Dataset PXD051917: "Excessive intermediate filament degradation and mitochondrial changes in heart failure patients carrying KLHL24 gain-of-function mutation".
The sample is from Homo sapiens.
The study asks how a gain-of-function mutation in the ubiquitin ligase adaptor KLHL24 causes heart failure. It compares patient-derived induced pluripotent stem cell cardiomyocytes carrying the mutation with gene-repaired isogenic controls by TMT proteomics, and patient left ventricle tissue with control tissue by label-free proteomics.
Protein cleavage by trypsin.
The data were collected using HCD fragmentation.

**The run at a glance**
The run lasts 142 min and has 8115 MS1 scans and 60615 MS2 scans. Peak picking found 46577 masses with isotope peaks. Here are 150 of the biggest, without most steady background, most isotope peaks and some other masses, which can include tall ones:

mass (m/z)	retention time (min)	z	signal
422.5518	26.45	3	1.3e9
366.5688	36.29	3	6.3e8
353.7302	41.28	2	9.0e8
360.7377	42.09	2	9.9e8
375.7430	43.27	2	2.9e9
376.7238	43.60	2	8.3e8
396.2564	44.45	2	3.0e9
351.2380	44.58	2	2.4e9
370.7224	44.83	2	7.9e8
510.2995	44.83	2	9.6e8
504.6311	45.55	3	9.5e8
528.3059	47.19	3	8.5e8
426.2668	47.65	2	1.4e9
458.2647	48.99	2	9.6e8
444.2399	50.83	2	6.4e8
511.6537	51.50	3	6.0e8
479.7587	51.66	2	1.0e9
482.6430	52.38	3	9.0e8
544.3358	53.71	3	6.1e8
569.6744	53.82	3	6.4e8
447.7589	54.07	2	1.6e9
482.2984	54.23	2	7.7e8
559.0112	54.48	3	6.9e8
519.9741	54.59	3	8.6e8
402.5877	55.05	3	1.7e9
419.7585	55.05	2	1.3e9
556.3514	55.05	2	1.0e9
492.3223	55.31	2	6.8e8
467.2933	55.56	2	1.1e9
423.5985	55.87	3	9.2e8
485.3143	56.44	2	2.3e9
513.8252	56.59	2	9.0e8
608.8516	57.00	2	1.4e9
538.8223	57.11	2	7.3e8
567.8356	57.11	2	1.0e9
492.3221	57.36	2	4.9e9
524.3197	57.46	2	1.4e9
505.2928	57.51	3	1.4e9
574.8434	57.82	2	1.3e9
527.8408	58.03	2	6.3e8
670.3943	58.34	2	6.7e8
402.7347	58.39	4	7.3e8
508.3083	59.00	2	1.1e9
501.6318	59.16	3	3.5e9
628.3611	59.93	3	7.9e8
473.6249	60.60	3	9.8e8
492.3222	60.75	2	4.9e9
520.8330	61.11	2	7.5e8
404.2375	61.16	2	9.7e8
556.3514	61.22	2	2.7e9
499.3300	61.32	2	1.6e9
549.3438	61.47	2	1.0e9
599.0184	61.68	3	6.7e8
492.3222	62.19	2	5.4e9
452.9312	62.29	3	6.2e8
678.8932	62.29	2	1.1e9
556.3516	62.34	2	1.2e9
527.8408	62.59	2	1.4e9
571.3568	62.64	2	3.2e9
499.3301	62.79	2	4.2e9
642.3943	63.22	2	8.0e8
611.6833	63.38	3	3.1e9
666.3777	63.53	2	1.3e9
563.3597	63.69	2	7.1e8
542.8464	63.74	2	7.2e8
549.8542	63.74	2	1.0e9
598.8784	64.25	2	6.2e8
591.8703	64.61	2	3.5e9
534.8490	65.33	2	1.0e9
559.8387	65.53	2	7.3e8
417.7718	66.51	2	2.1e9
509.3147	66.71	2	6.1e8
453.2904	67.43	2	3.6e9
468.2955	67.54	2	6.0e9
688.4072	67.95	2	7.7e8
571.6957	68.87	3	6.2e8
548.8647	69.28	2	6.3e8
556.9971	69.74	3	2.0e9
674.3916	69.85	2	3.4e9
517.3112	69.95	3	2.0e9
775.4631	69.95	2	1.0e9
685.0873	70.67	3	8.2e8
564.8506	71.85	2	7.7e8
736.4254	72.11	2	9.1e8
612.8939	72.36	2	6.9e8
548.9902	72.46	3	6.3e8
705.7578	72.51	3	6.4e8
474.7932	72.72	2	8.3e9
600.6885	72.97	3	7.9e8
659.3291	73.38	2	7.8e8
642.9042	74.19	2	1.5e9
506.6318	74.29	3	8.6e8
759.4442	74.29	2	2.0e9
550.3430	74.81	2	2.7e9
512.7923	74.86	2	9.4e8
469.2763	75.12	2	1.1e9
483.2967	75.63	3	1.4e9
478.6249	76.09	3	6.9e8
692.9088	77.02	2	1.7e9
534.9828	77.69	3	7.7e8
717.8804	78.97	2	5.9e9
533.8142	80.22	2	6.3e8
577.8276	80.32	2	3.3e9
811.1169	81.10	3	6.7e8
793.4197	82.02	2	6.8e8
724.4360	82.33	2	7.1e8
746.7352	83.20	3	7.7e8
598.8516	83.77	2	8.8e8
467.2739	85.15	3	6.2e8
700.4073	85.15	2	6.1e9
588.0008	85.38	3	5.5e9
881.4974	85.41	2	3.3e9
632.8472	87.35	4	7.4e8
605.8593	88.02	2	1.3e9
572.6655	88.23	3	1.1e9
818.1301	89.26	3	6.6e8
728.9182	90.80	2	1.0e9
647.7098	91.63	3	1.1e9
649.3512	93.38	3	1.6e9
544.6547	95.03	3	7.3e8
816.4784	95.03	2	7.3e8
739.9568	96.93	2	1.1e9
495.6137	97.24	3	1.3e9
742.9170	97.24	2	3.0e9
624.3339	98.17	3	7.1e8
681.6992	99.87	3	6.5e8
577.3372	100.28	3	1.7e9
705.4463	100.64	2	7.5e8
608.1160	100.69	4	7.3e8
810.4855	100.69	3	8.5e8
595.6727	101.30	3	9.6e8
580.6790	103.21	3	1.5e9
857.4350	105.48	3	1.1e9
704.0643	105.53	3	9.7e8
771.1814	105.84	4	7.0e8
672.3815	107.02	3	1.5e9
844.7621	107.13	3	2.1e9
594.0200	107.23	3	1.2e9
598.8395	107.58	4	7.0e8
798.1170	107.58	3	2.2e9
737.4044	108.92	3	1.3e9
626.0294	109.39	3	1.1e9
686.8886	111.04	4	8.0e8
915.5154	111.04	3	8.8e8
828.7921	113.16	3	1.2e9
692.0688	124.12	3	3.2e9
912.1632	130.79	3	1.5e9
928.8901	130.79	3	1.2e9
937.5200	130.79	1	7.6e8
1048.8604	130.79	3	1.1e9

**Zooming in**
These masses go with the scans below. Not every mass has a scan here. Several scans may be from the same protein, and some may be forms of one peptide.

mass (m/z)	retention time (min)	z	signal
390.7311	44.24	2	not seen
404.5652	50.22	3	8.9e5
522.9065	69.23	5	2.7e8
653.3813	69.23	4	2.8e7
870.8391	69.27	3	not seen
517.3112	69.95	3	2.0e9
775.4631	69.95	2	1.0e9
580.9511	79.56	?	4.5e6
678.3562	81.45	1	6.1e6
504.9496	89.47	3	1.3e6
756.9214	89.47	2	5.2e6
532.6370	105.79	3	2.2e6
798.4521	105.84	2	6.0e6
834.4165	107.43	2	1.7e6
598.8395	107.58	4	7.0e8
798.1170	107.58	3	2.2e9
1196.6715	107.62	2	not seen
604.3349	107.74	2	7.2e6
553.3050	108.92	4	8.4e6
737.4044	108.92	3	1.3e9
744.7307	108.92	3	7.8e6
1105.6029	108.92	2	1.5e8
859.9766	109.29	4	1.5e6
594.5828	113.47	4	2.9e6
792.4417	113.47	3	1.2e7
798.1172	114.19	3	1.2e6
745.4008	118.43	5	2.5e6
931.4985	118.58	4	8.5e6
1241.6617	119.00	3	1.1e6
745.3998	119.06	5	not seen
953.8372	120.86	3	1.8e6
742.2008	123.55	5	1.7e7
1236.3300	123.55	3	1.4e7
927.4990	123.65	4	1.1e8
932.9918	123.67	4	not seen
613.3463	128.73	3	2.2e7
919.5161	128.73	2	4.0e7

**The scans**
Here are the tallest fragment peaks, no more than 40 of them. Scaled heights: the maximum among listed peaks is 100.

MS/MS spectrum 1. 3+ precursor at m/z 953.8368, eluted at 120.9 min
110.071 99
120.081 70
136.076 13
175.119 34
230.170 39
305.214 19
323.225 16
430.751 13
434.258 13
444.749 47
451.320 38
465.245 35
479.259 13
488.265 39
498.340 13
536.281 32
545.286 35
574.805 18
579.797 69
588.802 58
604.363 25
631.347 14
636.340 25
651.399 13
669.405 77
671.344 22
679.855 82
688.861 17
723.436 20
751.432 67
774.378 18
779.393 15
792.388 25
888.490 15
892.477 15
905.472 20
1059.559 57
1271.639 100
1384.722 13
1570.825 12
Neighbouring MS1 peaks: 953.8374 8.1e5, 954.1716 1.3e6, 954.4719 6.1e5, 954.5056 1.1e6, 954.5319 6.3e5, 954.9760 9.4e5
Call: [TMTpro]-ELGFHSNSISVIPDGAFDGNPLLR, 99%
Fragment ions: 175.119 (y1) | 498.340 (y4) | 669.405 (y6) | 1059.559 (y10) | 1271.639 (y12) | 1384.722 (y13) | 1570.825 (y15) | 434.258 (b1) | 604.363 (b3) | 751.432 (b4) | 888.490 (b5) | 444.749 (b5^2) | 488.265 (b6^2) | 545.286 (b7^2) | 588.802 (b8^2) | 688.861 (b10^2) | 479.259 (b6-H2O^2) | 536.281 (b7-H2O^2) | 579.797 (b8-H2O^2) | 636.340 (b9-H2O^2) | 679.855 (b10-H2O^2) | 723.436 (a4) | 110.071 (immonium H) | 120.081 (immonium F) | 305.214 (whole tag)

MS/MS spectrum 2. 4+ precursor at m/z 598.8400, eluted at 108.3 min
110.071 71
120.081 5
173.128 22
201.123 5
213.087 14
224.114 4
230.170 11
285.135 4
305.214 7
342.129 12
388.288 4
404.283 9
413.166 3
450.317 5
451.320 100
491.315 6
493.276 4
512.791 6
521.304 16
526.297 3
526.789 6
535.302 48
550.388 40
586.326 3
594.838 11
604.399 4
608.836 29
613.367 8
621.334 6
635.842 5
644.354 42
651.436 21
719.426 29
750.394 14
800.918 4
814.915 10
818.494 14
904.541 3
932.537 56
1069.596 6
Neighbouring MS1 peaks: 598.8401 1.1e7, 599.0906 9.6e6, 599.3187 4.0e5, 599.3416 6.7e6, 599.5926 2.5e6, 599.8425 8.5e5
Call: [TMTpro]-VSLDVNHFAPDELTVK[TMTpro], 99%
Fragment ions: 451.320 (y1) | 550.388 (y2) | 651.436 (y3) | 404.283 (b1) | 491.315 (b2) | 604.399 (b3) | 719.426 (b4) | 818.494 (b5) | 932.537 (b6) | 1069.596 (b7) | 535.302 (b7^2) | 608.836 (b8^2) | 644.354 (b9^2) | 750.394 (b11^2) | 814.915 (b12^2) | 526.297 (b7-H2O^2) | 526.789 (b7-NH3^2) | 635.842 (b9-NH3^2) | 904.541 (a6) | 173.128 (internal-SL-CO) | 201.123 (internal-SL) | 213.087 (internal-PD) | 285.135 (internal-HF) | 342.129 (internal-PDE) | 413.166 (internal-APDE) | 110.071 (immonium H) | 120.081 (immonium F) | 305.214 (whole tag)

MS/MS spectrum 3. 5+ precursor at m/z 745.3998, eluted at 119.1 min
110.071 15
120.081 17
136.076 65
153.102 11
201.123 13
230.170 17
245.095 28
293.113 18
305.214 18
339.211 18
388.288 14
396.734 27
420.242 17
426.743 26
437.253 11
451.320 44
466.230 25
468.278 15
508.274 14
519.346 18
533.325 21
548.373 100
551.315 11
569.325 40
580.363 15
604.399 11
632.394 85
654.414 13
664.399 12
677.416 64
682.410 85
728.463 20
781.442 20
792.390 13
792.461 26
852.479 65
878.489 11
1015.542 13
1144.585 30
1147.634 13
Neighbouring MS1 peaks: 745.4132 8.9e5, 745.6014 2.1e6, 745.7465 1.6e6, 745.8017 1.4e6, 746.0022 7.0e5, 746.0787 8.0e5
Call: [TMTpro]-YTLPPGVDPTQVSSSLSPEGTLTVEAPM[Oxidation]PK[TMTpro], 60%
Fragment ions: 451.320 (y1) | 548.373 (y2) | 792.461 (y4) | 396.734 (y4^2) | 468.278 (b1) | 569.325 (b2) | 682.410 (b3) | 1147.634 (b8) | 728.463 (y4-CH4SO) | 551.315 (b2-H2O) | 664.399 (b3-H2O) | 654.414 (a3) | 201.123 (internal-SL) | 245.095 (internal-PM[Oxidation]) | 466.230 (internal-PPGVD) | 136.076 (immonium Y) | 305.214 (whole tag)
Probably co-isolated: [TMTpro]-EISFAYEVLSNPEK[TMTpro], charge 3, m/z 745.41; its peaks: 580.363 (y2) | 677.416 (y3) | 781.442 (b4) | 852.479 (b5) | 878.489 (y5) | 1015.542 (b6) | 1144.585 (b7)

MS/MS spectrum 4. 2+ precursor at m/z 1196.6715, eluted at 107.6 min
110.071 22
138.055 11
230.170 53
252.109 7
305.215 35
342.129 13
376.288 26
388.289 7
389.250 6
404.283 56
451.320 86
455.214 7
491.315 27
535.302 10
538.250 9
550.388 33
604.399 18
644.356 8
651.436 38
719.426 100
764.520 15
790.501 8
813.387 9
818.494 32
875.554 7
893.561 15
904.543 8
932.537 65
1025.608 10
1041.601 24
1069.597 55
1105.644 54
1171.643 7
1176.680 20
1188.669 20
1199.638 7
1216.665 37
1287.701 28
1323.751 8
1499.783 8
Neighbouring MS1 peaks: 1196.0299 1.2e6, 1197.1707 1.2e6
The same neutral mass as scan 2, at another charge. Shared peaks include scan 2's b4, b5, b6, b7, b9^2, y1, y2 and y3.
Call: [TMTpro]-VSLDVNHFAPDELTVK[TMTpro], 99%
Fragment ions: 451.320 (y1) | 550.388 (y2) | 651.436 (y3) | 764.520 (y4) | 893.561 (y5) | 1105.644 (y7) | 1176.680 (y8) | 1323.751 (y9) | 404.283 (b1) | 491.315 (b2) | 604.399 (b3) | 719.426 (b4) | 818.494 (b5) | 932.537 (b6) | 1069.597 (b7) | 1216.665 (b8) | 1287.701 (b9) | 644.356 (b9^2) | 1499.783 (b11) | 875.554 (y5-H2O) | 1199.638 (b8-NH3) | 376.288 (a1) | 790.501 (a5) | 904.543 (a6) | 1041.601 (a7) | 1188.669 (a8) | 252.109 (internal-NH) | 342.129 (internal-PDE) | 455.214 (internal-PDEL) | 110.071 (immonium H) | 305.215 (whole tag)

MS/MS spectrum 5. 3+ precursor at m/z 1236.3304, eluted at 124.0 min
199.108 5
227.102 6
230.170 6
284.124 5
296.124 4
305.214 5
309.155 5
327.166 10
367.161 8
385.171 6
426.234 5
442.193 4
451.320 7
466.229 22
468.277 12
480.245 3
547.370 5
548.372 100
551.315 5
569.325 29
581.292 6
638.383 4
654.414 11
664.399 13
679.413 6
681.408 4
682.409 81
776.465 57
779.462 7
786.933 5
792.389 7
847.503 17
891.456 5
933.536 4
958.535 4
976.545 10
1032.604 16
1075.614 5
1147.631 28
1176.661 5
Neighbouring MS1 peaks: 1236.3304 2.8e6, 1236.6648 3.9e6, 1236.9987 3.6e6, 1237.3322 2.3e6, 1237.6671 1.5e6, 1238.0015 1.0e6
Call: [TMTpro]-YTLPPGVDPTQVSSSLSPEGTLTVEAPMPK[TMTpro], 99%
Fragment ions: 451.320 (y1) | 548.372 (y2) | 679.413 (y3) | 776.465 (y4) | 847.503 (y5) | 976.545 (y6) | 1075.614 (y7) | 1176.661 (y8) | 468.277 (b1) | 569.325 (b2) | 682.409 (b3) | 779.462 (b4) | 933.536 (b6) | 1032.604 (b7) | 1147.631 (b8) | 958.535 (y6-H2O) | 551.315 (b2-H2O) | 664.399 (b3-H2O) | 654.414 (a3) | 199.108 (internal-PT) | 227.102 (internal-PE) | 284.124 (internal-PEG) | 309.155 (internal-PTQ-H2O) | 327.166 (internal-PTQ) | 385.171 (internal-PEGT) | 426.234 (internal-PTQV) | 442.193 (internal-DPTQ) | 466.229 (internal-PPGVD) | 305.214 (whole tag)

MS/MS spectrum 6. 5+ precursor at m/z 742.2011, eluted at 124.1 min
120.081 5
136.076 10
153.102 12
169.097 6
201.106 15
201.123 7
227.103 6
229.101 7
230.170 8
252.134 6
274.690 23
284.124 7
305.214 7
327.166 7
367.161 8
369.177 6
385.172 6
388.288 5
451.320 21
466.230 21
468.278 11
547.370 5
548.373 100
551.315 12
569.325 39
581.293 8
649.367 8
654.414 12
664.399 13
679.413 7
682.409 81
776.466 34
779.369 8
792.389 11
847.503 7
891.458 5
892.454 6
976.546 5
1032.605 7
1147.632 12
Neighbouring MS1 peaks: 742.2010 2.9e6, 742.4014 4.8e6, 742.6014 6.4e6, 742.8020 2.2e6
Same neutral mass as scan 5, at another charge and at about the same time. Recurring here: scan 5's b7, b8, y1, y2, y3, y4, y5 and y6.
Call: [TMTpro]-YTLPPGVDPTQVSSSLSPEGTLTVEAPMPK[TMTpro], 90%
Fragment ions: 451.320 (y1) | 548.373 (y2) | 274.690 (y2^2) | 679.413 (y3) | 776.466 (y4) | 847.503 (y5) | 976.546 (y6) | 468.278 (b1) | 569.325 (b2) | 682.409 (b3) | 1032.605 (b7) | 1147.632 (b8) | 551.315 (b2-H2O) | 664.399 (b3-H2O) | 654.414 (a3) | 169.097 (internal-AP) | 201.106 (internal-PM-CO) | 201.123 (internal-SL) | 227.103 (internal-PE) | 229.101 (internal-PM) | 252.134 (internal-PPG) | 284.124 (internal-PEG) | 327.166 (internal-PTQ) | 369.177 (internal-PGVD) | 385.172 (internal-PEGT) | 466.230 (internal-PPGVD) | 136.076 (immonium Y) | 305.214 (whole tag)

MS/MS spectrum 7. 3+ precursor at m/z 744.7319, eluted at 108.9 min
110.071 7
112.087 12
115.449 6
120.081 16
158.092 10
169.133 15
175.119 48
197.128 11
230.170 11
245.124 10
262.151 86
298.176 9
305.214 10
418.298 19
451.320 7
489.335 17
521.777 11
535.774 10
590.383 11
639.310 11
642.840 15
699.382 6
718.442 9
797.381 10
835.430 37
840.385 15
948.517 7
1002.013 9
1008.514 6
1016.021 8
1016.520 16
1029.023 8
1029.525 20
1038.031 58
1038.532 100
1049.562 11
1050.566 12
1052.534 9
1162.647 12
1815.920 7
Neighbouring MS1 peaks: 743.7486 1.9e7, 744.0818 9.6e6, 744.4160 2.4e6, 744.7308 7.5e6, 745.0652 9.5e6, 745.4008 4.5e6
Call: [TMTpro]-LATQSNEITIPVTFESR plus a sodium ion in place of a proton (+21.982 Da), site not determined, 90%
Fragment ions: 175.119 (y1) | 262.151 (y2) | 639.310 (y5) | 835.430 (y7) | 948.517 (y8) | 1049.562 (y9) | 1162.647 (y10) | 418.298 (b1) | 489.335 (b2) | 590.383 (b3) | 718.442 (b4) | 158.092 (y1-NH3) | 245.124 (y2-NH3) | 1052.534 (b7-H2O) | 169.133 (internal-PV-CO) | 197.128 (internal-PV) | 298.176 (internal-PVT) | 112.087 (immonium R-NH3) | 120.081 (immonium F) | 305.214 (whole tag) | 1050.566 (y9 M+1)

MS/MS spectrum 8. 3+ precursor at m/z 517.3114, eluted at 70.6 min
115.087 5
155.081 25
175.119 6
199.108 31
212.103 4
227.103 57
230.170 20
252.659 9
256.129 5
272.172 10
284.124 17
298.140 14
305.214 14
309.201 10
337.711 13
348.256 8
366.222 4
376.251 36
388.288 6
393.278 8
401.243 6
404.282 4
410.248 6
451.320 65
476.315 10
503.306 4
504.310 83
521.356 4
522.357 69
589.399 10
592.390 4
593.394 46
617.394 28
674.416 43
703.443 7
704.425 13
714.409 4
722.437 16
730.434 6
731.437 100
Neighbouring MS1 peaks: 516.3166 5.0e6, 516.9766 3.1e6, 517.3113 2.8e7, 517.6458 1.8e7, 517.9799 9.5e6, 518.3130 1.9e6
Call: [TMTpro]-AQLGGPEAAK[TMTpro], 99%
Fragment ions: 451.320 (y1) | 522.357 (y2) | 593.394 (y3) | 722.437 (y4) | 410.248 (y5^2) | 376.251 (b1) | 504.310 (b2) | 617.394 (b3) | 674.416 (b4) | 731.437 (b5) | 704.425 (y4-H2O) | 401.243 (y5-H2O^2) | 714.409 (b5-NH3) | 348.256 (a1) | 476.315 (a2) | 589.399 (a3) | 703.443 (a5) | 155.081 (internal-GP) | 199.108 (internal-PE-CO) | 212.103 (internal-GGP) | 227.103 (internal-PE) | 284.124 (internal-GPE) | 298.140 (internal-PEA) | 305.214 (whole tag)

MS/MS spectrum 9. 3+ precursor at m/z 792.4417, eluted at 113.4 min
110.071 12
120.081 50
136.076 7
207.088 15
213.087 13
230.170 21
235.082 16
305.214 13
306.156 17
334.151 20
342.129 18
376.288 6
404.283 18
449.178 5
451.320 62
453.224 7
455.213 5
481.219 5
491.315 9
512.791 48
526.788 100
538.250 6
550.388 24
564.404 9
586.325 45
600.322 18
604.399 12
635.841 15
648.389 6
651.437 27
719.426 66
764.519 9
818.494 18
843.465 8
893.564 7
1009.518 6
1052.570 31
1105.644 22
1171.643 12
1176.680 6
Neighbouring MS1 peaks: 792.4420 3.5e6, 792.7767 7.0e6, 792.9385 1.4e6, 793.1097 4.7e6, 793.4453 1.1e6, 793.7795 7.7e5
Relative to scan 4, this peptide measures about 17.03 Da lighter. Shared peaks include scan 4's b5, y1, y2, y3, y4, y5, y7 and y8. Moved by the same mass, divided by the ion's charge: scan 4's b7 to 1052.570, b9^2 to 635.841.
Call: [TMTpro]-VSLDVN[Ammonia-loss]HFAPDELTVK[TMTpro], 75%
Fragment ions: 451.320 (y1) | 550.388 (y2) | 651.437 (y3) | 764.519 (y4) | 893.564 (y5) | 1105.644 (y7) | 1176.680 (y8) | 404.283 (b1) | 491.315 (b2) | 604.399 (b3) | 719.426 (b4) | 818.494 (b5) | 1052.570 (b7) | 526.788 (b7^2) | 600.322 (b8^2) | 635.841 (b9^2) | 376.288 (a1) | 207.088 (internal-N[Ammonia-loss]H-CO) | 213.087 (internal-PD) | 235.082 (internal-N[Ammonia-loss]H) | 334.151 (internal-VN[Ammonia-loss]H) | 342.129 (internal-PDE) | 449.178 (internal-DVN[Ammonia-loss]H) | 453.224 (internal-HFAP) | 455.213 (internal-PDEL) | 481.219 (internal-VN[Ammonia-loss]HF) | 110.071 (immonium H) | 120.081 (immonium F) | 305.214 (whole tag)

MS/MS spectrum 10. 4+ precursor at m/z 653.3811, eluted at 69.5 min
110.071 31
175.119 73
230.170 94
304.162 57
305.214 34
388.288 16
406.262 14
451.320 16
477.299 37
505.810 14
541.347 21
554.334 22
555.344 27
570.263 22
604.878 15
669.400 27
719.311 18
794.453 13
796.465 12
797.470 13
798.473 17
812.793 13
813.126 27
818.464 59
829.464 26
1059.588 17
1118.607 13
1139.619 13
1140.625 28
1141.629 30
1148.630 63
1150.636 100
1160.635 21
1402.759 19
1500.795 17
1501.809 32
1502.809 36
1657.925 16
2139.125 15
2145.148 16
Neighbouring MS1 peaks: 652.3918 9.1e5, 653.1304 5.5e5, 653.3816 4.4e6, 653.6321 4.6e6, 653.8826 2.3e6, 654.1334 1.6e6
Call: [TMTpro]-TK[TMTpro]DGVVEITGK[TMTpro]HEER, 99%
Fragment ions: 175.119 (y1) | 304.162 (y2) | 570.263 (y4) | 1059.588 (y6) | 1160.635 (y7) | 1402.759 (y9) | 1657.925 (y12) | 829.464 (y12^2) | 406.262 (b1) | 477.299 (b3^2) | 505.810 (b4^2) | 555.344 (b5^2) | 604.878 (b6^2) | 669.400 (b7^2) | 796.465 (b10-NH3^2) | 110.071 (immonium H) | 305.214 (whole tag)

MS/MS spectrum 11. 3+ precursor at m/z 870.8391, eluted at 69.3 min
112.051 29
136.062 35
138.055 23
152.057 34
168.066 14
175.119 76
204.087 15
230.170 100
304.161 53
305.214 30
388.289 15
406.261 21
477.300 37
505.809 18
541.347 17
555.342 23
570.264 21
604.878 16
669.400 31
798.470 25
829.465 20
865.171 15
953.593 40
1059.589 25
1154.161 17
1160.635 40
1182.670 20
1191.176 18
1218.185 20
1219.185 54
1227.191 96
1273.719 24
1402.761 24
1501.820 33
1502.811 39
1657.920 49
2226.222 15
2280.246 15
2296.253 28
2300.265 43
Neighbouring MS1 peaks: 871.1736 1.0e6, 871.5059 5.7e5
The same neutral mass as scan 10, in a different charge state and at about the same time. Shared peaks include that scan's y1, y2, y4, y6, y7, y9, y12 and y12^2.
Call: [TMTpro]-TK[TMTpro]DGVVEITGK[TMTpro]HEER, 99%
Fragment ions: 175.119 (y1) | 304.161 (y2) | 570.264 (y4) | 1059.589 (y6) | 1160.635 (y7) | 1273.719 (y8) | 1402.761 (y9) | 1501.820 (y10) | 1657.920 (y12) | 829.465 (y12^2) | 406.261 (b1) | 953.593 (b3) | 477.300 (b3^2) | 505.809 (b4^2) | 555.342 (b5^2) | 604.878 (b6^2) | 669.400 (b7^2) | 865.171 (precursor-NH3^3) | 305.214 (whole tag) | 1502.811 (y10 M+1)

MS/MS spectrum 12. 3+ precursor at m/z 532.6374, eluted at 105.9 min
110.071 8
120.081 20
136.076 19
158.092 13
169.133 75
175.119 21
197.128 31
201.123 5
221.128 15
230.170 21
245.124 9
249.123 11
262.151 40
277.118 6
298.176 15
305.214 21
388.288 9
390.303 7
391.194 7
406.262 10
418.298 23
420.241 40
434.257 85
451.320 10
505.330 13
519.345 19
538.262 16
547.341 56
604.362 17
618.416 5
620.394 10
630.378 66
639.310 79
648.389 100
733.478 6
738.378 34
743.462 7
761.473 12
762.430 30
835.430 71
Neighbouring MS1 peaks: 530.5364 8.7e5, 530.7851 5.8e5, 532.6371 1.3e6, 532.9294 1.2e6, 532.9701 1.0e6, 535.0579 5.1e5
Against scan 7, the neutral mass is about 636.28 Da lighter. The peaks in common include scan 7's y1, y2, y5 and y7.
Call: [TMTpro]-EITIPVTFESR, 99%
Fragment ions: 175.119 (y1) | 262.151 (y2) | 391.194 (y3) | 538.262 (y4) | 639.310 (y5) | 738.378 (y6) | 835.430 (y7) | 434.257 (b1) | 547.341 (b2) | 648.389 (b3) | 761.473 (b4) | 158.092 (y1-NH3) | 245.124 (y2-NH3) | 630.378 (b3-H2O) | 743.462 (b4-H2O) | 406.262 (a1) | 519.345 (a2) | 620.394 (a3) | 733.478 (a4) | 169.133 (internal-PV-CO) | 197.128 (internal-PV) | 201.123 (internal-VT) | 221.128 (internal-TF-CO) | 249.123 (internal-TF) | 277.118 (internal-FE) | 298.176 (internal-PVT) | 120.081 (immonium F) | 305.214 (whole tag)

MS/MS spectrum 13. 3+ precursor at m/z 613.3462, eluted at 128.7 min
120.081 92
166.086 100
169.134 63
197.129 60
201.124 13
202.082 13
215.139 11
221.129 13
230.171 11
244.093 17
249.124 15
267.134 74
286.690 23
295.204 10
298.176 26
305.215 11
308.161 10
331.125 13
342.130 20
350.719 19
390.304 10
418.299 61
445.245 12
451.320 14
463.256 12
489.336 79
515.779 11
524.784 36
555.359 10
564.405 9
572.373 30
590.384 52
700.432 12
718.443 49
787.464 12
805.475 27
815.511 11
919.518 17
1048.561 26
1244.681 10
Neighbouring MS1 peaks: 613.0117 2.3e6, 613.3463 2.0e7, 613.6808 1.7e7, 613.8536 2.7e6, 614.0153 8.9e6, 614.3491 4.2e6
Compared with scan 7, this peptide measures about 394.16 Da lighter. Recurring here: scan 7's b1, b2, b3 and b4.
Call: [TMTpro]-LATQSNEITIPVTF, 99%
Fragment ions: 166.086 (y1) | 267.134 (y2) | 463.256 (y4) | 418.299 (b1) | 489.336 (b2) | 590.384 (b3) | 718.443 (b4) | 805.475 (b5) | 919.518 (b6) | 1048.561 (b7) | 249.124 (y2-H2O) | 445.245 (y4-H2O) | 572.373 (b3-H2O) | 700.432 (b4-H2O) | 787.464 (b5-H2O) | 1244.681 (b9-H2O) | 390.304 (a1) | 169.134 (internal-PV-CO) | 197.129 (internal-PV) | 201.124 (internal-VT) | 202.082 (internal-SN) | 215.139 (internal-IT) | 244.093 (internal-NE) | 298.176 (internal-PVT) | 331.125 (internal-SNE) | 120.081 (immonium F) | 305.215 (whole tag)

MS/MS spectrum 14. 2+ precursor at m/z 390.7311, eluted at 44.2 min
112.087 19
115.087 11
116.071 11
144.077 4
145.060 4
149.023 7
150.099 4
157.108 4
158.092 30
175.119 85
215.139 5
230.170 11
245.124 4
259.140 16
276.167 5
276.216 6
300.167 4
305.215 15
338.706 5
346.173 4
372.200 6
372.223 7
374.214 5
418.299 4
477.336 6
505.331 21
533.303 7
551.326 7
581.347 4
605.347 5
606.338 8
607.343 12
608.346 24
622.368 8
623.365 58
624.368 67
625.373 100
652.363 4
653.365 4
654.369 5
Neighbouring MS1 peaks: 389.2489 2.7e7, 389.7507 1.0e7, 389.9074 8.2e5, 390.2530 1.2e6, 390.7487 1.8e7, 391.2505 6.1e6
Call: no peptide assigned

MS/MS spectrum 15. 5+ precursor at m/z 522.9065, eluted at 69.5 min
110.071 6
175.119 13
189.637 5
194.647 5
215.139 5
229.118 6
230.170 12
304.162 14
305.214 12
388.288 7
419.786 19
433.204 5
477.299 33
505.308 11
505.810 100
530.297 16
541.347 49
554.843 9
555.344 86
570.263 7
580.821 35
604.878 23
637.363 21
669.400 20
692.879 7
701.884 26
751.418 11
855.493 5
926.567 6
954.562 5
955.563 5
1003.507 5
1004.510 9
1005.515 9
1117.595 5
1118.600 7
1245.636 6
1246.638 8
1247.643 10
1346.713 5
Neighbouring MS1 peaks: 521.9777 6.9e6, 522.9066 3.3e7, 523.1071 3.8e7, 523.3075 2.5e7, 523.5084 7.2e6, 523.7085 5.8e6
Same neutral mass as scan 11, in a different charge state and at about the same time. The peaks in common include that scan's b3^2, b4^2, b5^2, b6^2, b7^2, y1, y2 and y4.
Call: [TMTpro]-TK[TMTpro]DGVVEITGK[TMTpro]HEER, 99%
Fragment ions: 175.119 (y1) | 304.162 (y2) | 433.204 (y3) | 570.263 (y4) | 530.297 (y6^2) | 580.821 (y7^2) | 637.363 (y8^2) | 701.884 (y9^2) | 751.418 (y10^2) | 419.786 (b2^2) | 477.299 (b3^2) | 505.810 (b4^2) | 555.344 (b5^2) | 604.878 (b6^2) | 669.400 (b7^2) | 692.879 (y9-H2O^2) | 215.139 (internal-IT) | 229.118 (internal-VE) | 110.071 (immonium H) | 305.214 (whole tag)

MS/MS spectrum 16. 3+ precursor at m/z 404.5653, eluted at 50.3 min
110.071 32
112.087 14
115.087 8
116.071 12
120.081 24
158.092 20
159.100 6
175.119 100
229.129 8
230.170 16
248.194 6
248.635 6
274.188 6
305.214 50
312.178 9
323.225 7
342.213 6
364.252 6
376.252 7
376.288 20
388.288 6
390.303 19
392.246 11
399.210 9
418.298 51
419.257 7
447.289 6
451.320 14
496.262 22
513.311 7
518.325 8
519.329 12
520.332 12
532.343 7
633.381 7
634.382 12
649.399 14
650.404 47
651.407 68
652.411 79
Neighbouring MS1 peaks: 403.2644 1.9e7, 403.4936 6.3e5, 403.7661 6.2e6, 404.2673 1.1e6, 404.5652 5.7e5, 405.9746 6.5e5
Call: [TMTpro]-IPSNPSHR, 99%
Fragment ions: 175.119 (y1) | 312.178 (y2) | 399.210 (y3) | 496.262 (y4) | 248.635 (y4^2) | 418.298 (b1) | 158.092 (y1-NH3) | 390.303 (a1) | 110.071 (immonium H) | 112.087 (immonium R-NH3) | 305.214 (whole tag)

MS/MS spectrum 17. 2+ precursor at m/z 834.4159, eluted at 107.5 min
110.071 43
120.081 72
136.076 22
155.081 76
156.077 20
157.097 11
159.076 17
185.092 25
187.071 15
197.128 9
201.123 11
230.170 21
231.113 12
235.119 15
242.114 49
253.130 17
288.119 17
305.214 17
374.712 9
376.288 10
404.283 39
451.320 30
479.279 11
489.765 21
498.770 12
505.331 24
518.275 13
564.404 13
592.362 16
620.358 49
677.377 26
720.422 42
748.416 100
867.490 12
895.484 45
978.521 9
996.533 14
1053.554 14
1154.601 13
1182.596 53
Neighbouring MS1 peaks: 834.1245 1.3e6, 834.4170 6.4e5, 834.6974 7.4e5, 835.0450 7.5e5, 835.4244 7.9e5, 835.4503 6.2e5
Call: no confident match

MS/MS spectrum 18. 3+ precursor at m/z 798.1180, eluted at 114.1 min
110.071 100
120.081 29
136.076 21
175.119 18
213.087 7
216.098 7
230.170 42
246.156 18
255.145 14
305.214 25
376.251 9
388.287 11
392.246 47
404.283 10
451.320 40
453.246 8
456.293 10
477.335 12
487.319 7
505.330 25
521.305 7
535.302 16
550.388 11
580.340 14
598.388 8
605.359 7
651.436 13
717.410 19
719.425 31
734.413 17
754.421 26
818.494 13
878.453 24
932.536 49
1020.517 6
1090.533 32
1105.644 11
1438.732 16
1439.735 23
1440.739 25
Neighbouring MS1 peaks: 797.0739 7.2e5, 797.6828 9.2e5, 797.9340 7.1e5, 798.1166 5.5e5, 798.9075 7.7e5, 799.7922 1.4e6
The same neutral mass as scan 2, at another charge, but 6 min later. The peaks in common include scan 2's b1, b4, b5, b6, b7^2, y1, y2 and y3.
Call: [TMTpro]-VSLDVNHFAPDELTVK[TMTpro], 99%
Fragment ions: 451.320 (y1) | 550.388 (y2) | 651.436 (y3) | 1105.644 (y7) | 404.283 (b1) | 719.425 (b4) | 818.494 (b5) | 932.536 (b6) | 535.302 (b7^2) | 213.087 (internal-PD) | 110.071 (immonium H) | 120.081 (immonium F) | 305.214 (whole tag)

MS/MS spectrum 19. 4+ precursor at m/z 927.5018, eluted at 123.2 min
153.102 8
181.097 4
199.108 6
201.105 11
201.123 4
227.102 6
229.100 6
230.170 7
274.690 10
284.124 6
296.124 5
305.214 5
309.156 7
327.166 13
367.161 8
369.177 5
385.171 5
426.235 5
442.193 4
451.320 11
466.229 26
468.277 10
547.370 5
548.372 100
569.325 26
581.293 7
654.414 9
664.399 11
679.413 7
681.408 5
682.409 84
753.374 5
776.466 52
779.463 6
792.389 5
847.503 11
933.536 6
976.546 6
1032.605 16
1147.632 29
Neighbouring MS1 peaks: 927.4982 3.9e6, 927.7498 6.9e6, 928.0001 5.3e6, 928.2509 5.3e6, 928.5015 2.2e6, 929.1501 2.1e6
The same neutral mass as scan 5, in a different charge state. Recurring here: that scan's b7, b8, y1, y2, y3, y4, y5 and y6.
Call: [TMTpro]-YTLPPGVDPTQVSSSLSPEGTLTVEAPMPK[TMTpro], 90%
Fragment ions: 451.320 (y1) | 548.372 (y2) | 274.690 (y2^2) | 679.413 (y3) | 776.466 (y4) | 847.503 (y5) | 976.546 (y6) | 468.277 (b1) | 569.325 (b2) | 682.409 (b3) | 779.463 (b4) | 933.536 (b6) | 1032.605 (b7) | 1147.632 (b8) | 664.399 (b3-H2O) | 654.414 (a3) | 181.097 (internal-PT-H2O) | 199.108 (internal-PT) | 201.105 (internal-PM-CO) | 201.123 (internal-SL) | 227.102 (internal-PE) | 229.100 (internal-PM) | 284.124 (internal-PEG) | 309.156 (internal-PTQ-H2O) | 327.166 (internal-PTQ) | 369.177 (internal-PGVD) | 385.171 (internal-PEGT) | 426.235 (internal-PTQV) | 442.193 (internal-DPTQ) | 466.229 (internal-PPGVD) | 305.214 (whole tag)

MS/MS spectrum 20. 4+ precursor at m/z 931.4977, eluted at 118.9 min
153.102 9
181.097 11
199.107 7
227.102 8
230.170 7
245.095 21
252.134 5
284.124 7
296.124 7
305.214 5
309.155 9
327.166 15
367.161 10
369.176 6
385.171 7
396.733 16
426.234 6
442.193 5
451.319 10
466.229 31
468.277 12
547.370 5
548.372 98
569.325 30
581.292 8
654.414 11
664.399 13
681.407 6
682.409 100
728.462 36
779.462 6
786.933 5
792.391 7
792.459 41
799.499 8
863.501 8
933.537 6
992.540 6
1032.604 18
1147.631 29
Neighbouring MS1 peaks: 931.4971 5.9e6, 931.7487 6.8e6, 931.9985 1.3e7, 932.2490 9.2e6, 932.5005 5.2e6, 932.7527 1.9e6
Compared with scan 19, the neutral mass is about 15.98 Da heavier. Shared peaks include that scan's b2, b3, b4, b6, b7, b8, y1 and y2. Shifted by that mass: scan 19's y4 to 792.459, y5 to 863.501, y6 to 992.540.
Call: [TMTpro]-YTLPPGVDPTQVSSSLSPEGTLTVEAPM[Oxidation]PK[TMTpro], 90%
Fragment ions: 451.319 (y1) | 548.372 (y2) | 792.459 (y4) | 396.733 (y4^2) | 863.501 (y5) | 992.540 (y6) | 468.277 (b1) | 569.325 (b2) | 682.409 (b3) | 779.462 (b4) | 933.537 (b6) | 1032.604 (b7) | 1147.631 (b8) | 728.462 (y4-CH4SO) | 799.499 (y5-CH4SO) | 664.399 (b3-H2O) | 654.414 (a3) | 181.097 (internal-PT-H2O) | 199.107 (internal-PT) | 227.102 (internal-PE) | 245.095 (internal-PM[Oxidation]) | 252.134 (internal-PPG) | 284.124 (internal-PEG) | 309.155 (internal-PTQ-H2O) | 327.166 (internal-PTQ) | 369.176 (internal-PGVD) | 385.171 (internal-PEGT) | 426.234 (internal-PTQV) | 442.193 (internal-DPTQ) | 466.229 (internal-PPGVD) | 305.214 (whole tag)

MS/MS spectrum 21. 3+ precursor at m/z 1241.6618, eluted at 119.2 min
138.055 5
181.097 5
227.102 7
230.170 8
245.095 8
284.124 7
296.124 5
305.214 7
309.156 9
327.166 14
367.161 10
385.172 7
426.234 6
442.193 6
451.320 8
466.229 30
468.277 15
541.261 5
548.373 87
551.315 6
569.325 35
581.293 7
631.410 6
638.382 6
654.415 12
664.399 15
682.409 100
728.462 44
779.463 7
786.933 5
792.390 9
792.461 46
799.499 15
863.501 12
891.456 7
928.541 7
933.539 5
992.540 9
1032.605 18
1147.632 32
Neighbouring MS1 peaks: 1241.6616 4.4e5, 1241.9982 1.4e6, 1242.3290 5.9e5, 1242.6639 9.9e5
The same neutral mass as scan 20, in a different charge state and at about the same time. Recurring here: scan 20's b6, b7, b8, y1, y2, y4, y5 and y6.
Call: [TMTpro]-YTLPPGVDPTQVSSSLSPEGTLTVEAPM[Oxidation]PK[TMTpro], 90%
Fragment ions: 451.320 (y1) | 548.373 (y2) | 792.461 (y4) | 863.501 (y5) | 992.540 (y6) | 468.277 (b1) | 569.325 (b2) | 682.409 (b3) | 779.463 (b4) | 933.539 (b6) | 1032.605 (b7) | 1147.632 (b8) | 631.410 (y3-CH4SO) | 728.462 (y4-CH4SO) | 799.499 (y5-CH4SO) | 928.541 (y6-CH4SO) | 551.315 (b2-H2O) | 664.399 (b3-H2O) | 654.415 (a3) | 227.102 (internal-PE) | 245.095 (internal-PM[Oxidation]) | 284.124 (internal-PEG) | 309.156 (internal-PTQ-H2O) | 327.166 (internal-PTQ) | 385.172 (internal-PEGT) | 426.234 (internal-PTQV) | 442.193 (internal-DPTQ) | 466.229 (internal-PPGVD) | 305.214 (whole tag)

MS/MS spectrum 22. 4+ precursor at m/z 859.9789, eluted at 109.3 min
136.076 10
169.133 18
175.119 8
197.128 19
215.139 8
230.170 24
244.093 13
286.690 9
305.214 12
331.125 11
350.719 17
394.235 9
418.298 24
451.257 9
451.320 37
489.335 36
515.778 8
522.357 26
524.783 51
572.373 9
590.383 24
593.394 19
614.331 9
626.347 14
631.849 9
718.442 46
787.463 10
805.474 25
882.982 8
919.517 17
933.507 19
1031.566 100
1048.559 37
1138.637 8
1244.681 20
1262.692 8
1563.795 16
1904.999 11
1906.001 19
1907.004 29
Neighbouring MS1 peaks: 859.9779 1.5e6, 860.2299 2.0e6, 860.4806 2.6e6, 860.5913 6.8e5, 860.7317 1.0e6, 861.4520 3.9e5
Against scan 13, this peptide measures about 1598.87 Da heavier. Shared peaks include that scan's b1, b2, b3, b4, b5, b6 and b7.
Call: [TMTpro]-LATQSNEITIPVTFESRAQLGGPEAAK[TMTpro], 99%
Fragment ions: 451.320 (y1) | 522.357 (y2) | 593.394 (y3) | 882.982 (y14^2) | 933.507 (y15^2) | 1031.566 (y17^2) | 1138.637 (y19^2) | 418.298 (b1) | 489.335 (b2) | 590.383 (b3) | 718.442 (b4) | 805.474 (b5) | 919.517 (b6) | 1048.559 (b7) | 1262.692 (b9) | 572.373 (b3-H2O) | 787.463 (b5-H2O) | 1244.681 (b9-H2O) | 169.133 (internal-PV-CO) | 197.128 (internal-PV) | 215.139 (internal-IT) | 244.093 (internal-NE) | 331.125 (internal-SNE) | 305.214 (whole tag)

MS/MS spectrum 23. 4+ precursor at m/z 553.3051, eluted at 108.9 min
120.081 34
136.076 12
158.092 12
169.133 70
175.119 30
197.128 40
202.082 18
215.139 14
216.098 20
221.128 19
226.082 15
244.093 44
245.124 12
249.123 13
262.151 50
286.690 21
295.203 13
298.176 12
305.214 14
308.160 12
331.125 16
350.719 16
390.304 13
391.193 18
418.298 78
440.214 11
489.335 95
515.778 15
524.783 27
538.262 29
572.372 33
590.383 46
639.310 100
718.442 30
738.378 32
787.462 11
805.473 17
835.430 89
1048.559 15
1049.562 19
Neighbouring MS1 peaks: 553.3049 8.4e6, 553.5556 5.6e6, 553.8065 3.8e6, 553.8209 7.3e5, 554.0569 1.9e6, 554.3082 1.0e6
Against scan 7, the neutral mass is about 21.98 Da lighter. Shared peaks include that scan's b2, b3, b4, y1, y2, y5, y7 and y9.
Call: [TMTpro]-LATQSNEITIPVTFESR, 99%
Fragment ions: 175.119 (y1) | 262.151 (y2) | 391.193 (y3) | 538.262 (y4) | 639.310 (y5) | 738.378 (y6) | 835.430 (y7) | 1049.562 (y9) | 418.298 (b1) | 489.335 (b2) | 590.383 (b3) | 718.442 (b4) | 805.473 (b5) | 1048.559 (b7) | 158.092 (y1-NH3) | 245.124 (y2-NH3) | 572.372 (b3-H2O) | 787.462 (b5-H2O) | 390.304 (a1) | 169.133 (internal-PV-CO) | 197.128 (internal-PV) | 202.082 (internal-SN) | 215.139 (internal-IT) | 216.098 (internal-QS) | 221.128 (internal-TF-CO) | 226.082 (internal-NE-H2O) | 244.093 (internal-NE) | 249.123 (internal-TF) | 298.176 (internal-PVT) | 331.125 (internal-SNE) | 120.081 (immonium F) | 305.214 (whole tag)

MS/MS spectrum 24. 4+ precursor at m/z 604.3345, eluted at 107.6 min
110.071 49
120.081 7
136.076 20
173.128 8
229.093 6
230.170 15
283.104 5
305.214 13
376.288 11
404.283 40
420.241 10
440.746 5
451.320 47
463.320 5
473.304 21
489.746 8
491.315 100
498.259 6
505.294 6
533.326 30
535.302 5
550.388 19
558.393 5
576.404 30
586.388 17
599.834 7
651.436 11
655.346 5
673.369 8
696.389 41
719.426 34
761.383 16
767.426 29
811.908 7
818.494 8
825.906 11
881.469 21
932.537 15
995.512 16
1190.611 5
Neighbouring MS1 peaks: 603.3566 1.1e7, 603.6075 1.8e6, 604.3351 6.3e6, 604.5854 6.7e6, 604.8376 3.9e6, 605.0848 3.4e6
Call: not identified

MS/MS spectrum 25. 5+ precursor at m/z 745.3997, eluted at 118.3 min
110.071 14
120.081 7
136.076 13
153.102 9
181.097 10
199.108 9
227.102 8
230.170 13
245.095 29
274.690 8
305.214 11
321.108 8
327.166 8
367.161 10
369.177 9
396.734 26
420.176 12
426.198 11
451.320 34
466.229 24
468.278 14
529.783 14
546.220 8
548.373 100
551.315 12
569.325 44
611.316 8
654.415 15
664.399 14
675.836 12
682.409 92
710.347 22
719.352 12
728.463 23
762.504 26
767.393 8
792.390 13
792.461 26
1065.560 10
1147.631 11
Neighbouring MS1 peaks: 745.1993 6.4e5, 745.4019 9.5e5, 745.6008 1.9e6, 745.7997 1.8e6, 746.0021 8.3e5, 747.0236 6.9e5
The same neutral mass as scan 20, at another charge. Recurring here: scan 20's b1, b2, b3, b8, y1, y2, y4 and y4^2.
Call: [TMTpro]-YTLPPGVDPTQVSSSLSPEGTLTVEAPM[Oxidation]PK[TMTpro], 60%
Fragment ions: 451.320 (y1) | 548.373 (y2) | 274.690 (y2^2) | 792.461 (y4) | 396.734 (y4^2) | 468.278 (b1) | 569.325 (b2) | 682.409 (b3) | 1147.631 (b8) | 728.463 (y4-CH4SO) | 551.315 (b2-H2O) | 664.399 (b3-H2O) | 654.415 (a3) | 181.097 (internal-PT-H2O) | 199.108 (internal-PT) | 227.102 (internal-PE) | 245.095 (internal-PM[Oxidation]) | 327.166 (internal-PTQ) | 369.177 (internal-PGVD) | 466.229 (internal-PPGVD) | 136.076 (immonium Y) | 305.214 (whole tag)

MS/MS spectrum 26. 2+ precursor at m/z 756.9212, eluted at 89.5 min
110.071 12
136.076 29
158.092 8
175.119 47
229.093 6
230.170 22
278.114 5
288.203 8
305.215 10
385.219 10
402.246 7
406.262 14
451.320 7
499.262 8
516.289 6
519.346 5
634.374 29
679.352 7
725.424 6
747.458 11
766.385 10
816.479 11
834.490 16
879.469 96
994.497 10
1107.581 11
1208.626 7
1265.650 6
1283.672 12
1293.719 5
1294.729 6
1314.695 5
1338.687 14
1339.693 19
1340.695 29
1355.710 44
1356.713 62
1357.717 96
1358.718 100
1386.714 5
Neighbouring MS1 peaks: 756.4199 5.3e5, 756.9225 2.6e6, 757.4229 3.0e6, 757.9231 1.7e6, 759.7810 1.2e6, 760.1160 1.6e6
Call: [TMTpro]-TLDLSYNNIR, 99%
Fragment ions: 175.119 (y1) | 288.203 (y2) | 402.246 (y3) | 516.289 (y4) | 679.352 (y5) | 766.385 (y6) | 879.469 (y7) | 994.497 (y8) | 1107.581 (y9) | 406.262 (b1) | 519.346 (b2) | 634.374 (b3) | 747.458 (b4) | 834.490 (b5) | 158.092 (y1-NH3) | 385.219 (y3-NH3) | 499.262 (y4-NH3) | 816.479 (b5-H2O) | 229.093 (internal-NN) | 278.114 (internal-YN) | 136.076 (immonium Y) | 305.215 (whole tag)

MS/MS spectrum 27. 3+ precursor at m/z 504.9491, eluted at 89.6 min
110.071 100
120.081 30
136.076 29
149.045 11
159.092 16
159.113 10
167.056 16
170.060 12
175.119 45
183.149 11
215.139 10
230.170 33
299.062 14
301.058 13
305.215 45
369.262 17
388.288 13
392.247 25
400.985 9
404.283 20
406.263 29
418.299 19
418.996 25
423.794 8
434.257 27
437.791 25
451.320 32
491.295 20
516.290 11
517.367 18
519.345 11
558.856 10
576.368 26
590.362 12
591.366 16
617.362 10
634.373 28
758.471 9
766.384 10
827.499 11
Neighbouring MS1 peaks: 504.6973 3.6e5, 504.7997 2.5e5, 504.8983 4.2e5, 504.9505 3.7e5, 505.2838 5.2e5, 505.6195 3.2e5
The same neutral mass as scan 26, in a different charge state and at about the same time. The peaks in common include scan 26's b1, b2, b3, y1, y4 and y6.
Call: [TMTpro]-TLDLSYNNIR, 99%
Fragment ions: 175.119 (y1) | 516.290 (y4) | 766.384 (y6) | 406.263 (b1) | 519.345 (b2) | 634.373 (b3) | 136.076 (immonium Y) | 305.215 (whole tag)

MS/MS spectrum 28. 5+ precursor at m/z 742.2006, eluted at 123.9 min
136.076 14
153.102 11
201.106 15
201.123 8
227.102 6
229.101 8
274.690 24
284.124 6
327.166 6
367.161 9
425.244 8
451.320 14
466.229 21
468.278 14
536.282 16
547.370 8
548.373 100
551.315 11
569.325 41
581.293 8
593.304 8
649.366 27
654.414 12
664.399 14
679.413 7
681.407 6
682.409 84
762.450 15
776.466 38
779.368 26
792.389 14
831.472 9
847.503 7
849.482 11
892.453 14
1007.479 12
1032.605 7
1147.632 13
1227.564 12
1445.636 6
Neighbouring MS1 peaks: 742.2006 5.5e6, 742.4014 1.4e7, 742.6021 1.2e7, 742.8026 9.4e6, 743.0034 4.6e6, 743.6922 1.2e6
The same precursor as scan 6 and at about the same time. Shared peaks include that scan's b7, b8, y1, y2, y2^2, y3, y4 and y5.
Call: [TMTpro]-YTLPPGVDPTQVSSSLSPEGTLTVEAPMPK[TMTpro], 90%
Fragment ions: 451.320 (y1) | 548.373 (y2) | 274.690 (y2^2) | 679.413 (y3) | 776.466 (y4) | 847.503 (y5) | 468.278 (b1) | 569.325 (b2) | 682.409 (b3) | 1032.605 (b7) | 1147.632 (b8) | 551.315 (b2-H2O) | 664.399 (b3-H2O) | 654.414 (a3) | 201.106 (internal-PM-CO) | 201.123 (internal-SL) | 227.102 (internal-PE) | 229.101 (internal-PM) | 284.124 (internal-PEG) | 327.166 (internal-PTQ) | 466.229 (internal-PPGVD) | 136.076 (immonium Y)

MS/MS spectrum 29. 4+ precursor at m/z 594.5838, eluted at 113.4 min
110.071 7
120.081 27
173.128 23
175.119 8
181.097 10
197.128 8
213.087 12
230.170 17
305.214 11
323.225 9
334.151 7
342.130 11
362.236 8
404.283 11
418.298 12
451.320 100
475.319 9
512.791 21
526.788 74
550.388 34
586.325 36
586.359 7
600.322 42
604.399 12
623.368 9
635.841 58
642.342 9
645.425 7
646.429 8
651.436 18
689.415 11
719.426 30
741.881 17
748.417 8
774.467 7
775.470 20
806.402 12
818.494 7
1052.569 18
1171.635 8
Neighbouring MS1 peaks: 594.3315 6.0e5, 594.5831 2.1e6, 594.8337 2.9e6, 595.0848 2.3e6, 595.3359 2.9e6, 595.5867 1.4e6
Relative to scan 4, the neutral mass is about 17.02 Da lighter. Recurring here: that scan's b1, b3, b4, b5, y1, y2 and y3. Moved by the same mass, divided by the ion's charge: scan 4's b7 to 1052.569, b9^2 to 635.841.
Call: [TMTpro]-VSLDVN[Ammonia-loss]HFAPDELTVK[TMTpro], 75%
Fragment ions: 451.320 (y1) | 550.388 (y2) | 651.436 (y3) | 404.283 (b1) | 604.399 (b3) | 719.426 (b4) | 818.494 (b5) | 1052.569 (b7) | 526.788 (b7^2) | 600.322 (b8^2) | 635.841 (b9^2) | 741.881 (b11^2) | 806.402 (b12^2) | 213.087 (internal-PD) | 334.151 (internal-VN[Ammonia-loss]H) | 342.130 (internal-PDE) | 110.071 (immonium H) | 120.081 (immonium F) | 305.214 (whole tag)

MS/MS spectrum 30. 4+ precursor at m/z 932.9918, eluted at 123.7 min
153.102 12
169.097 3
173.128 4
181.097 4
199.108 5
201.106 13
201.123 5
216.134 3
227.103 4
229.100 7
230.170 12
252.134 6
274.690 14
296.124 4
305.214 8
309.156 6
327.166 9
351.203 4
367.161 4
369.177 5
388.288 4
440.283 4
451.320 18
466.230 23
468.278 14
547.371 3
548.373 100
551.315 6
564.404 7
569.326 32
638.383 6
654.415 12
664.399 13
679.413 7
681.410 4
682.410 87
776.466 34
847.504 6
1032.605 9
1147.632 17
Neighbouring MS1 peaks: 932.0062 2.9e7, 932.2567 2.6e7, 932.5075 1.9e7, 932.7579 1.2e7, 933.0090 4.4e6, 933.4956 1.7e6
Call: [TMTpro]-YTLPPGVDPTQVSSSLSPEGTLTVEAPMPK[TMTpro] with a sodium ion in place of a proton (+21.982 Da); the site is not settled, 40%
Fragment ions: 451.320 (y1) | 548.373 (y2) | 274.690 (y2^2) | 679.413 (y3) | 776.466 (y4) | 847.504 (y5) | 468.278 (b1) | 569.326 (b2) | 682.410 (b3) | 1032.605 (b7) | 1147.632 (b8) | 551.315 (b2-H2O) | 664.399 (b3-H2O) | 440.283 (a1) | 654.415 (a3) | 169.097 (internal-AP) | 173.128 (internal-SL-CO) | 181.097 (internal-PT-H2O) | 199.108 (internal-PT) | 201.106 (internal-PM-CO) | 201.123 (internal-SL) | 229.100 (internal-PM) | 252.134 (internal-PPG) | 309.156 (internal-PTQ-H2O) | 327.166 (internal-PTQ) | 351.203 (internal-PPGV) | 369.177 (internal-PGVD) | 466.230 (internal-PPGVD) | 305.214 (whole tag)

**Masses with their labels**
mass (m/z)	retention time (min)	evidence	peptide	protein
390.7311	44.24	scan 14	not assigned	-
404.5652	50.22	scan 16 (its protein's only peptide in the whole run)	[TMTpro]-IPSNPSHR	EFEMP1 (rests on one peptide)
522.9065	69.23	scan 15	[TMTpro]-TK[TMTpro]DGVVEITGK[TMTpro]HEER	HSPB1
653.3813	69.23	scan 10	[TMTpro]-TK[TMTpro]DGVVEITGK[TMTpro]HEER	HSPB1
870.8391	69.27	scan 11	[TMTpro]-TK[TMTpro]DGVVEITGK[TMTpro]HEER	HSPB1
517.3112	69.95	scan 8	[TMTpro]-AQLGGPEAAK[TMTpro]	HSPB1
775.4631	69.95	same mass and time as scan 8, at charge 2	[TMTpro]-AQLGGPEAAK[TMTpro]	HSPB1
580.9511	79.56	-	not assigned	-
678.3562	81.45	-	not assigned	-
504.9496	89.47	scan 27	[TMTpro]-TLDLSYNNIR	LGR4
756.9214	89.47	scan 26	[TMTpro]-TLDLSYNNIR	LGR4
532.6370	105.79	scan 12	[TMTpro]-EITIPVTFESR	HSPB1
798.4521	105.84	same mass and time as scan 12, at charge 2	[TMTpro]-EITIPVTFESR	HSPB1
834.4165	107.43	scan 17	not assigned	-
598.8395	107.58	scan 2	[TMTpro]-VSLDVNHFAPDELTVK[TMTpro]	HSPB1
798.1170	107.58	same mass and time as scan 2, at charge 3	[TMTpro]-VSLDVNHFAPDELTVK[TMTpro]	HSPB1
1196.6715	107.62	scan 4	[TMTpro]-VSLDVNHFAPDELTVK[TMTpro]	HSPB1
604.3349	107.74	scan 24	not assigned	-
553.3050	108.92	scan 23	[TMTpro]-LATQSNEITIPVTFESR	HSPB1
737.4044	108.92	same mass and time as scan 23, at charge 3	[TMTpro]-LATQSNEITIPVTFESR	HSPB1
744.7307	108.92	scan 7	[TMTpro]-LATQSNEITIPVTFESR, carrying a sodium ion in place of a proton (+21.982 Da) at an undetermined site	HSPB1
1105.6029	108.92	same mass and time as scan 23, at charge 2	[TMTpro]-LATQSNEITIPVTFESR	HSPB1
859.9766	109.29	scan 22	[TMTpro]-LATQSNEITIPVTFESRAQLGGPEAAK[TMTpro]	HSPB1
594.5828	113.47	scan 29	[TMTpro]-VSLDVN[Ammonia-loss]HFAPDELTVK[TMTpro] (uncertain)	HSPB1, if the peptide is right
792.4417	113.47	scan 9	[TMTpro]-VSLDVN[Ammonia-loss]HFAPDELTVK[TMTpro] (uncertain)	HSPB1, if the peptide is right
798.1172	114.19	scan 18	[TMTpro]-VSLDVNHFAPDELTVK[TMTpro]	HSPB1
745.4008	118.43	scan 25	[TMTpro]-YTLPPGVDPTQVSSSLSPEGTLTVEAPM[Oxidation]PK[TMTpro] (uncertain)	HSPB1, if the peptide is right
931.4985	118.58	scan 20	[TMTpro]-YTLPPGVDPTQVSSSLSPEGTLTVEAPM[Oxidation]PK[TMTpro]	HSPB1
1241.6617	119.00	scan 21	[TMTpro]-YTLPPGVDPTQVSSSLSPEGTLTVEAPM[Oxidation]PK[TMTpro]	HSPB1
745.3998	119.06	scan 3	[TMTpro]-YTLPPGVDPTQVSSSLSPEGTLTVEAPM[Oxidation]PK[TMTpro] (uncertain)	HSPB1, if the peptide is right
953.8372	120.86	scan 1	[TMTpro]-ELGFHSNSISVIPDGAFDGNPLLR	LGR4
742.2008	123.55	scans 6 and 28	[TMTpro]-YTLPPGVDPTQVSSSLSPEGTLTVEAPMPK[TMTpro]	HSPB1
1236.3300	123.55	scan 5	[TMTpro]-YTLPPGVDPTQVSSSLSPEGTLTVEAPMPK[TMTpro]	HSPB1
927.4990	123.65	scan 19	[TMTpro]-YTLPPGVDPTQVSSSLSPEGTLTVEAPMPK[TMTpro]	HSPB1
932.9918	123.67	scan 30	[TMTpro]-YTLPPGVDPTQVSSSLSPEGTLTVEAPMPK[TMTpro] and a sodium ion in place of a proton (+21.982 Da), position not fixed by the fragments (only a guess)	HSPB1, if the peptide is right
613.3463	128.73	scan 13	[TMTpro]-LATQSNEITIPVTF	HSPB1
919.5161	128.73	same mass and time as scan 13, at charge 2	[TMTpro]-LATQSNEITIPVTF	HSPB1

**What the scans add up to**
- Scans 1, 26 and 27: 2 peptides of Leucine-rich repeat-containing G-protein coupled receptor 4 (LGR4, Q9BXB1). These scans cover residues 252-275 and 347-356 of its 951 residues.
- Scans 2, 4, 5, 6, 7, 8, 10, 11, 12, 13, 15, 18, 19, 20, 21, 22, 23 and 28: 8 peptides of Heat shock protein beta-1 (HSPB1, P04792). These scans cover residues 97-127 and 142-198 of its 205 residues. Scans 3, 9, 25, 29 and 30 may belong here too.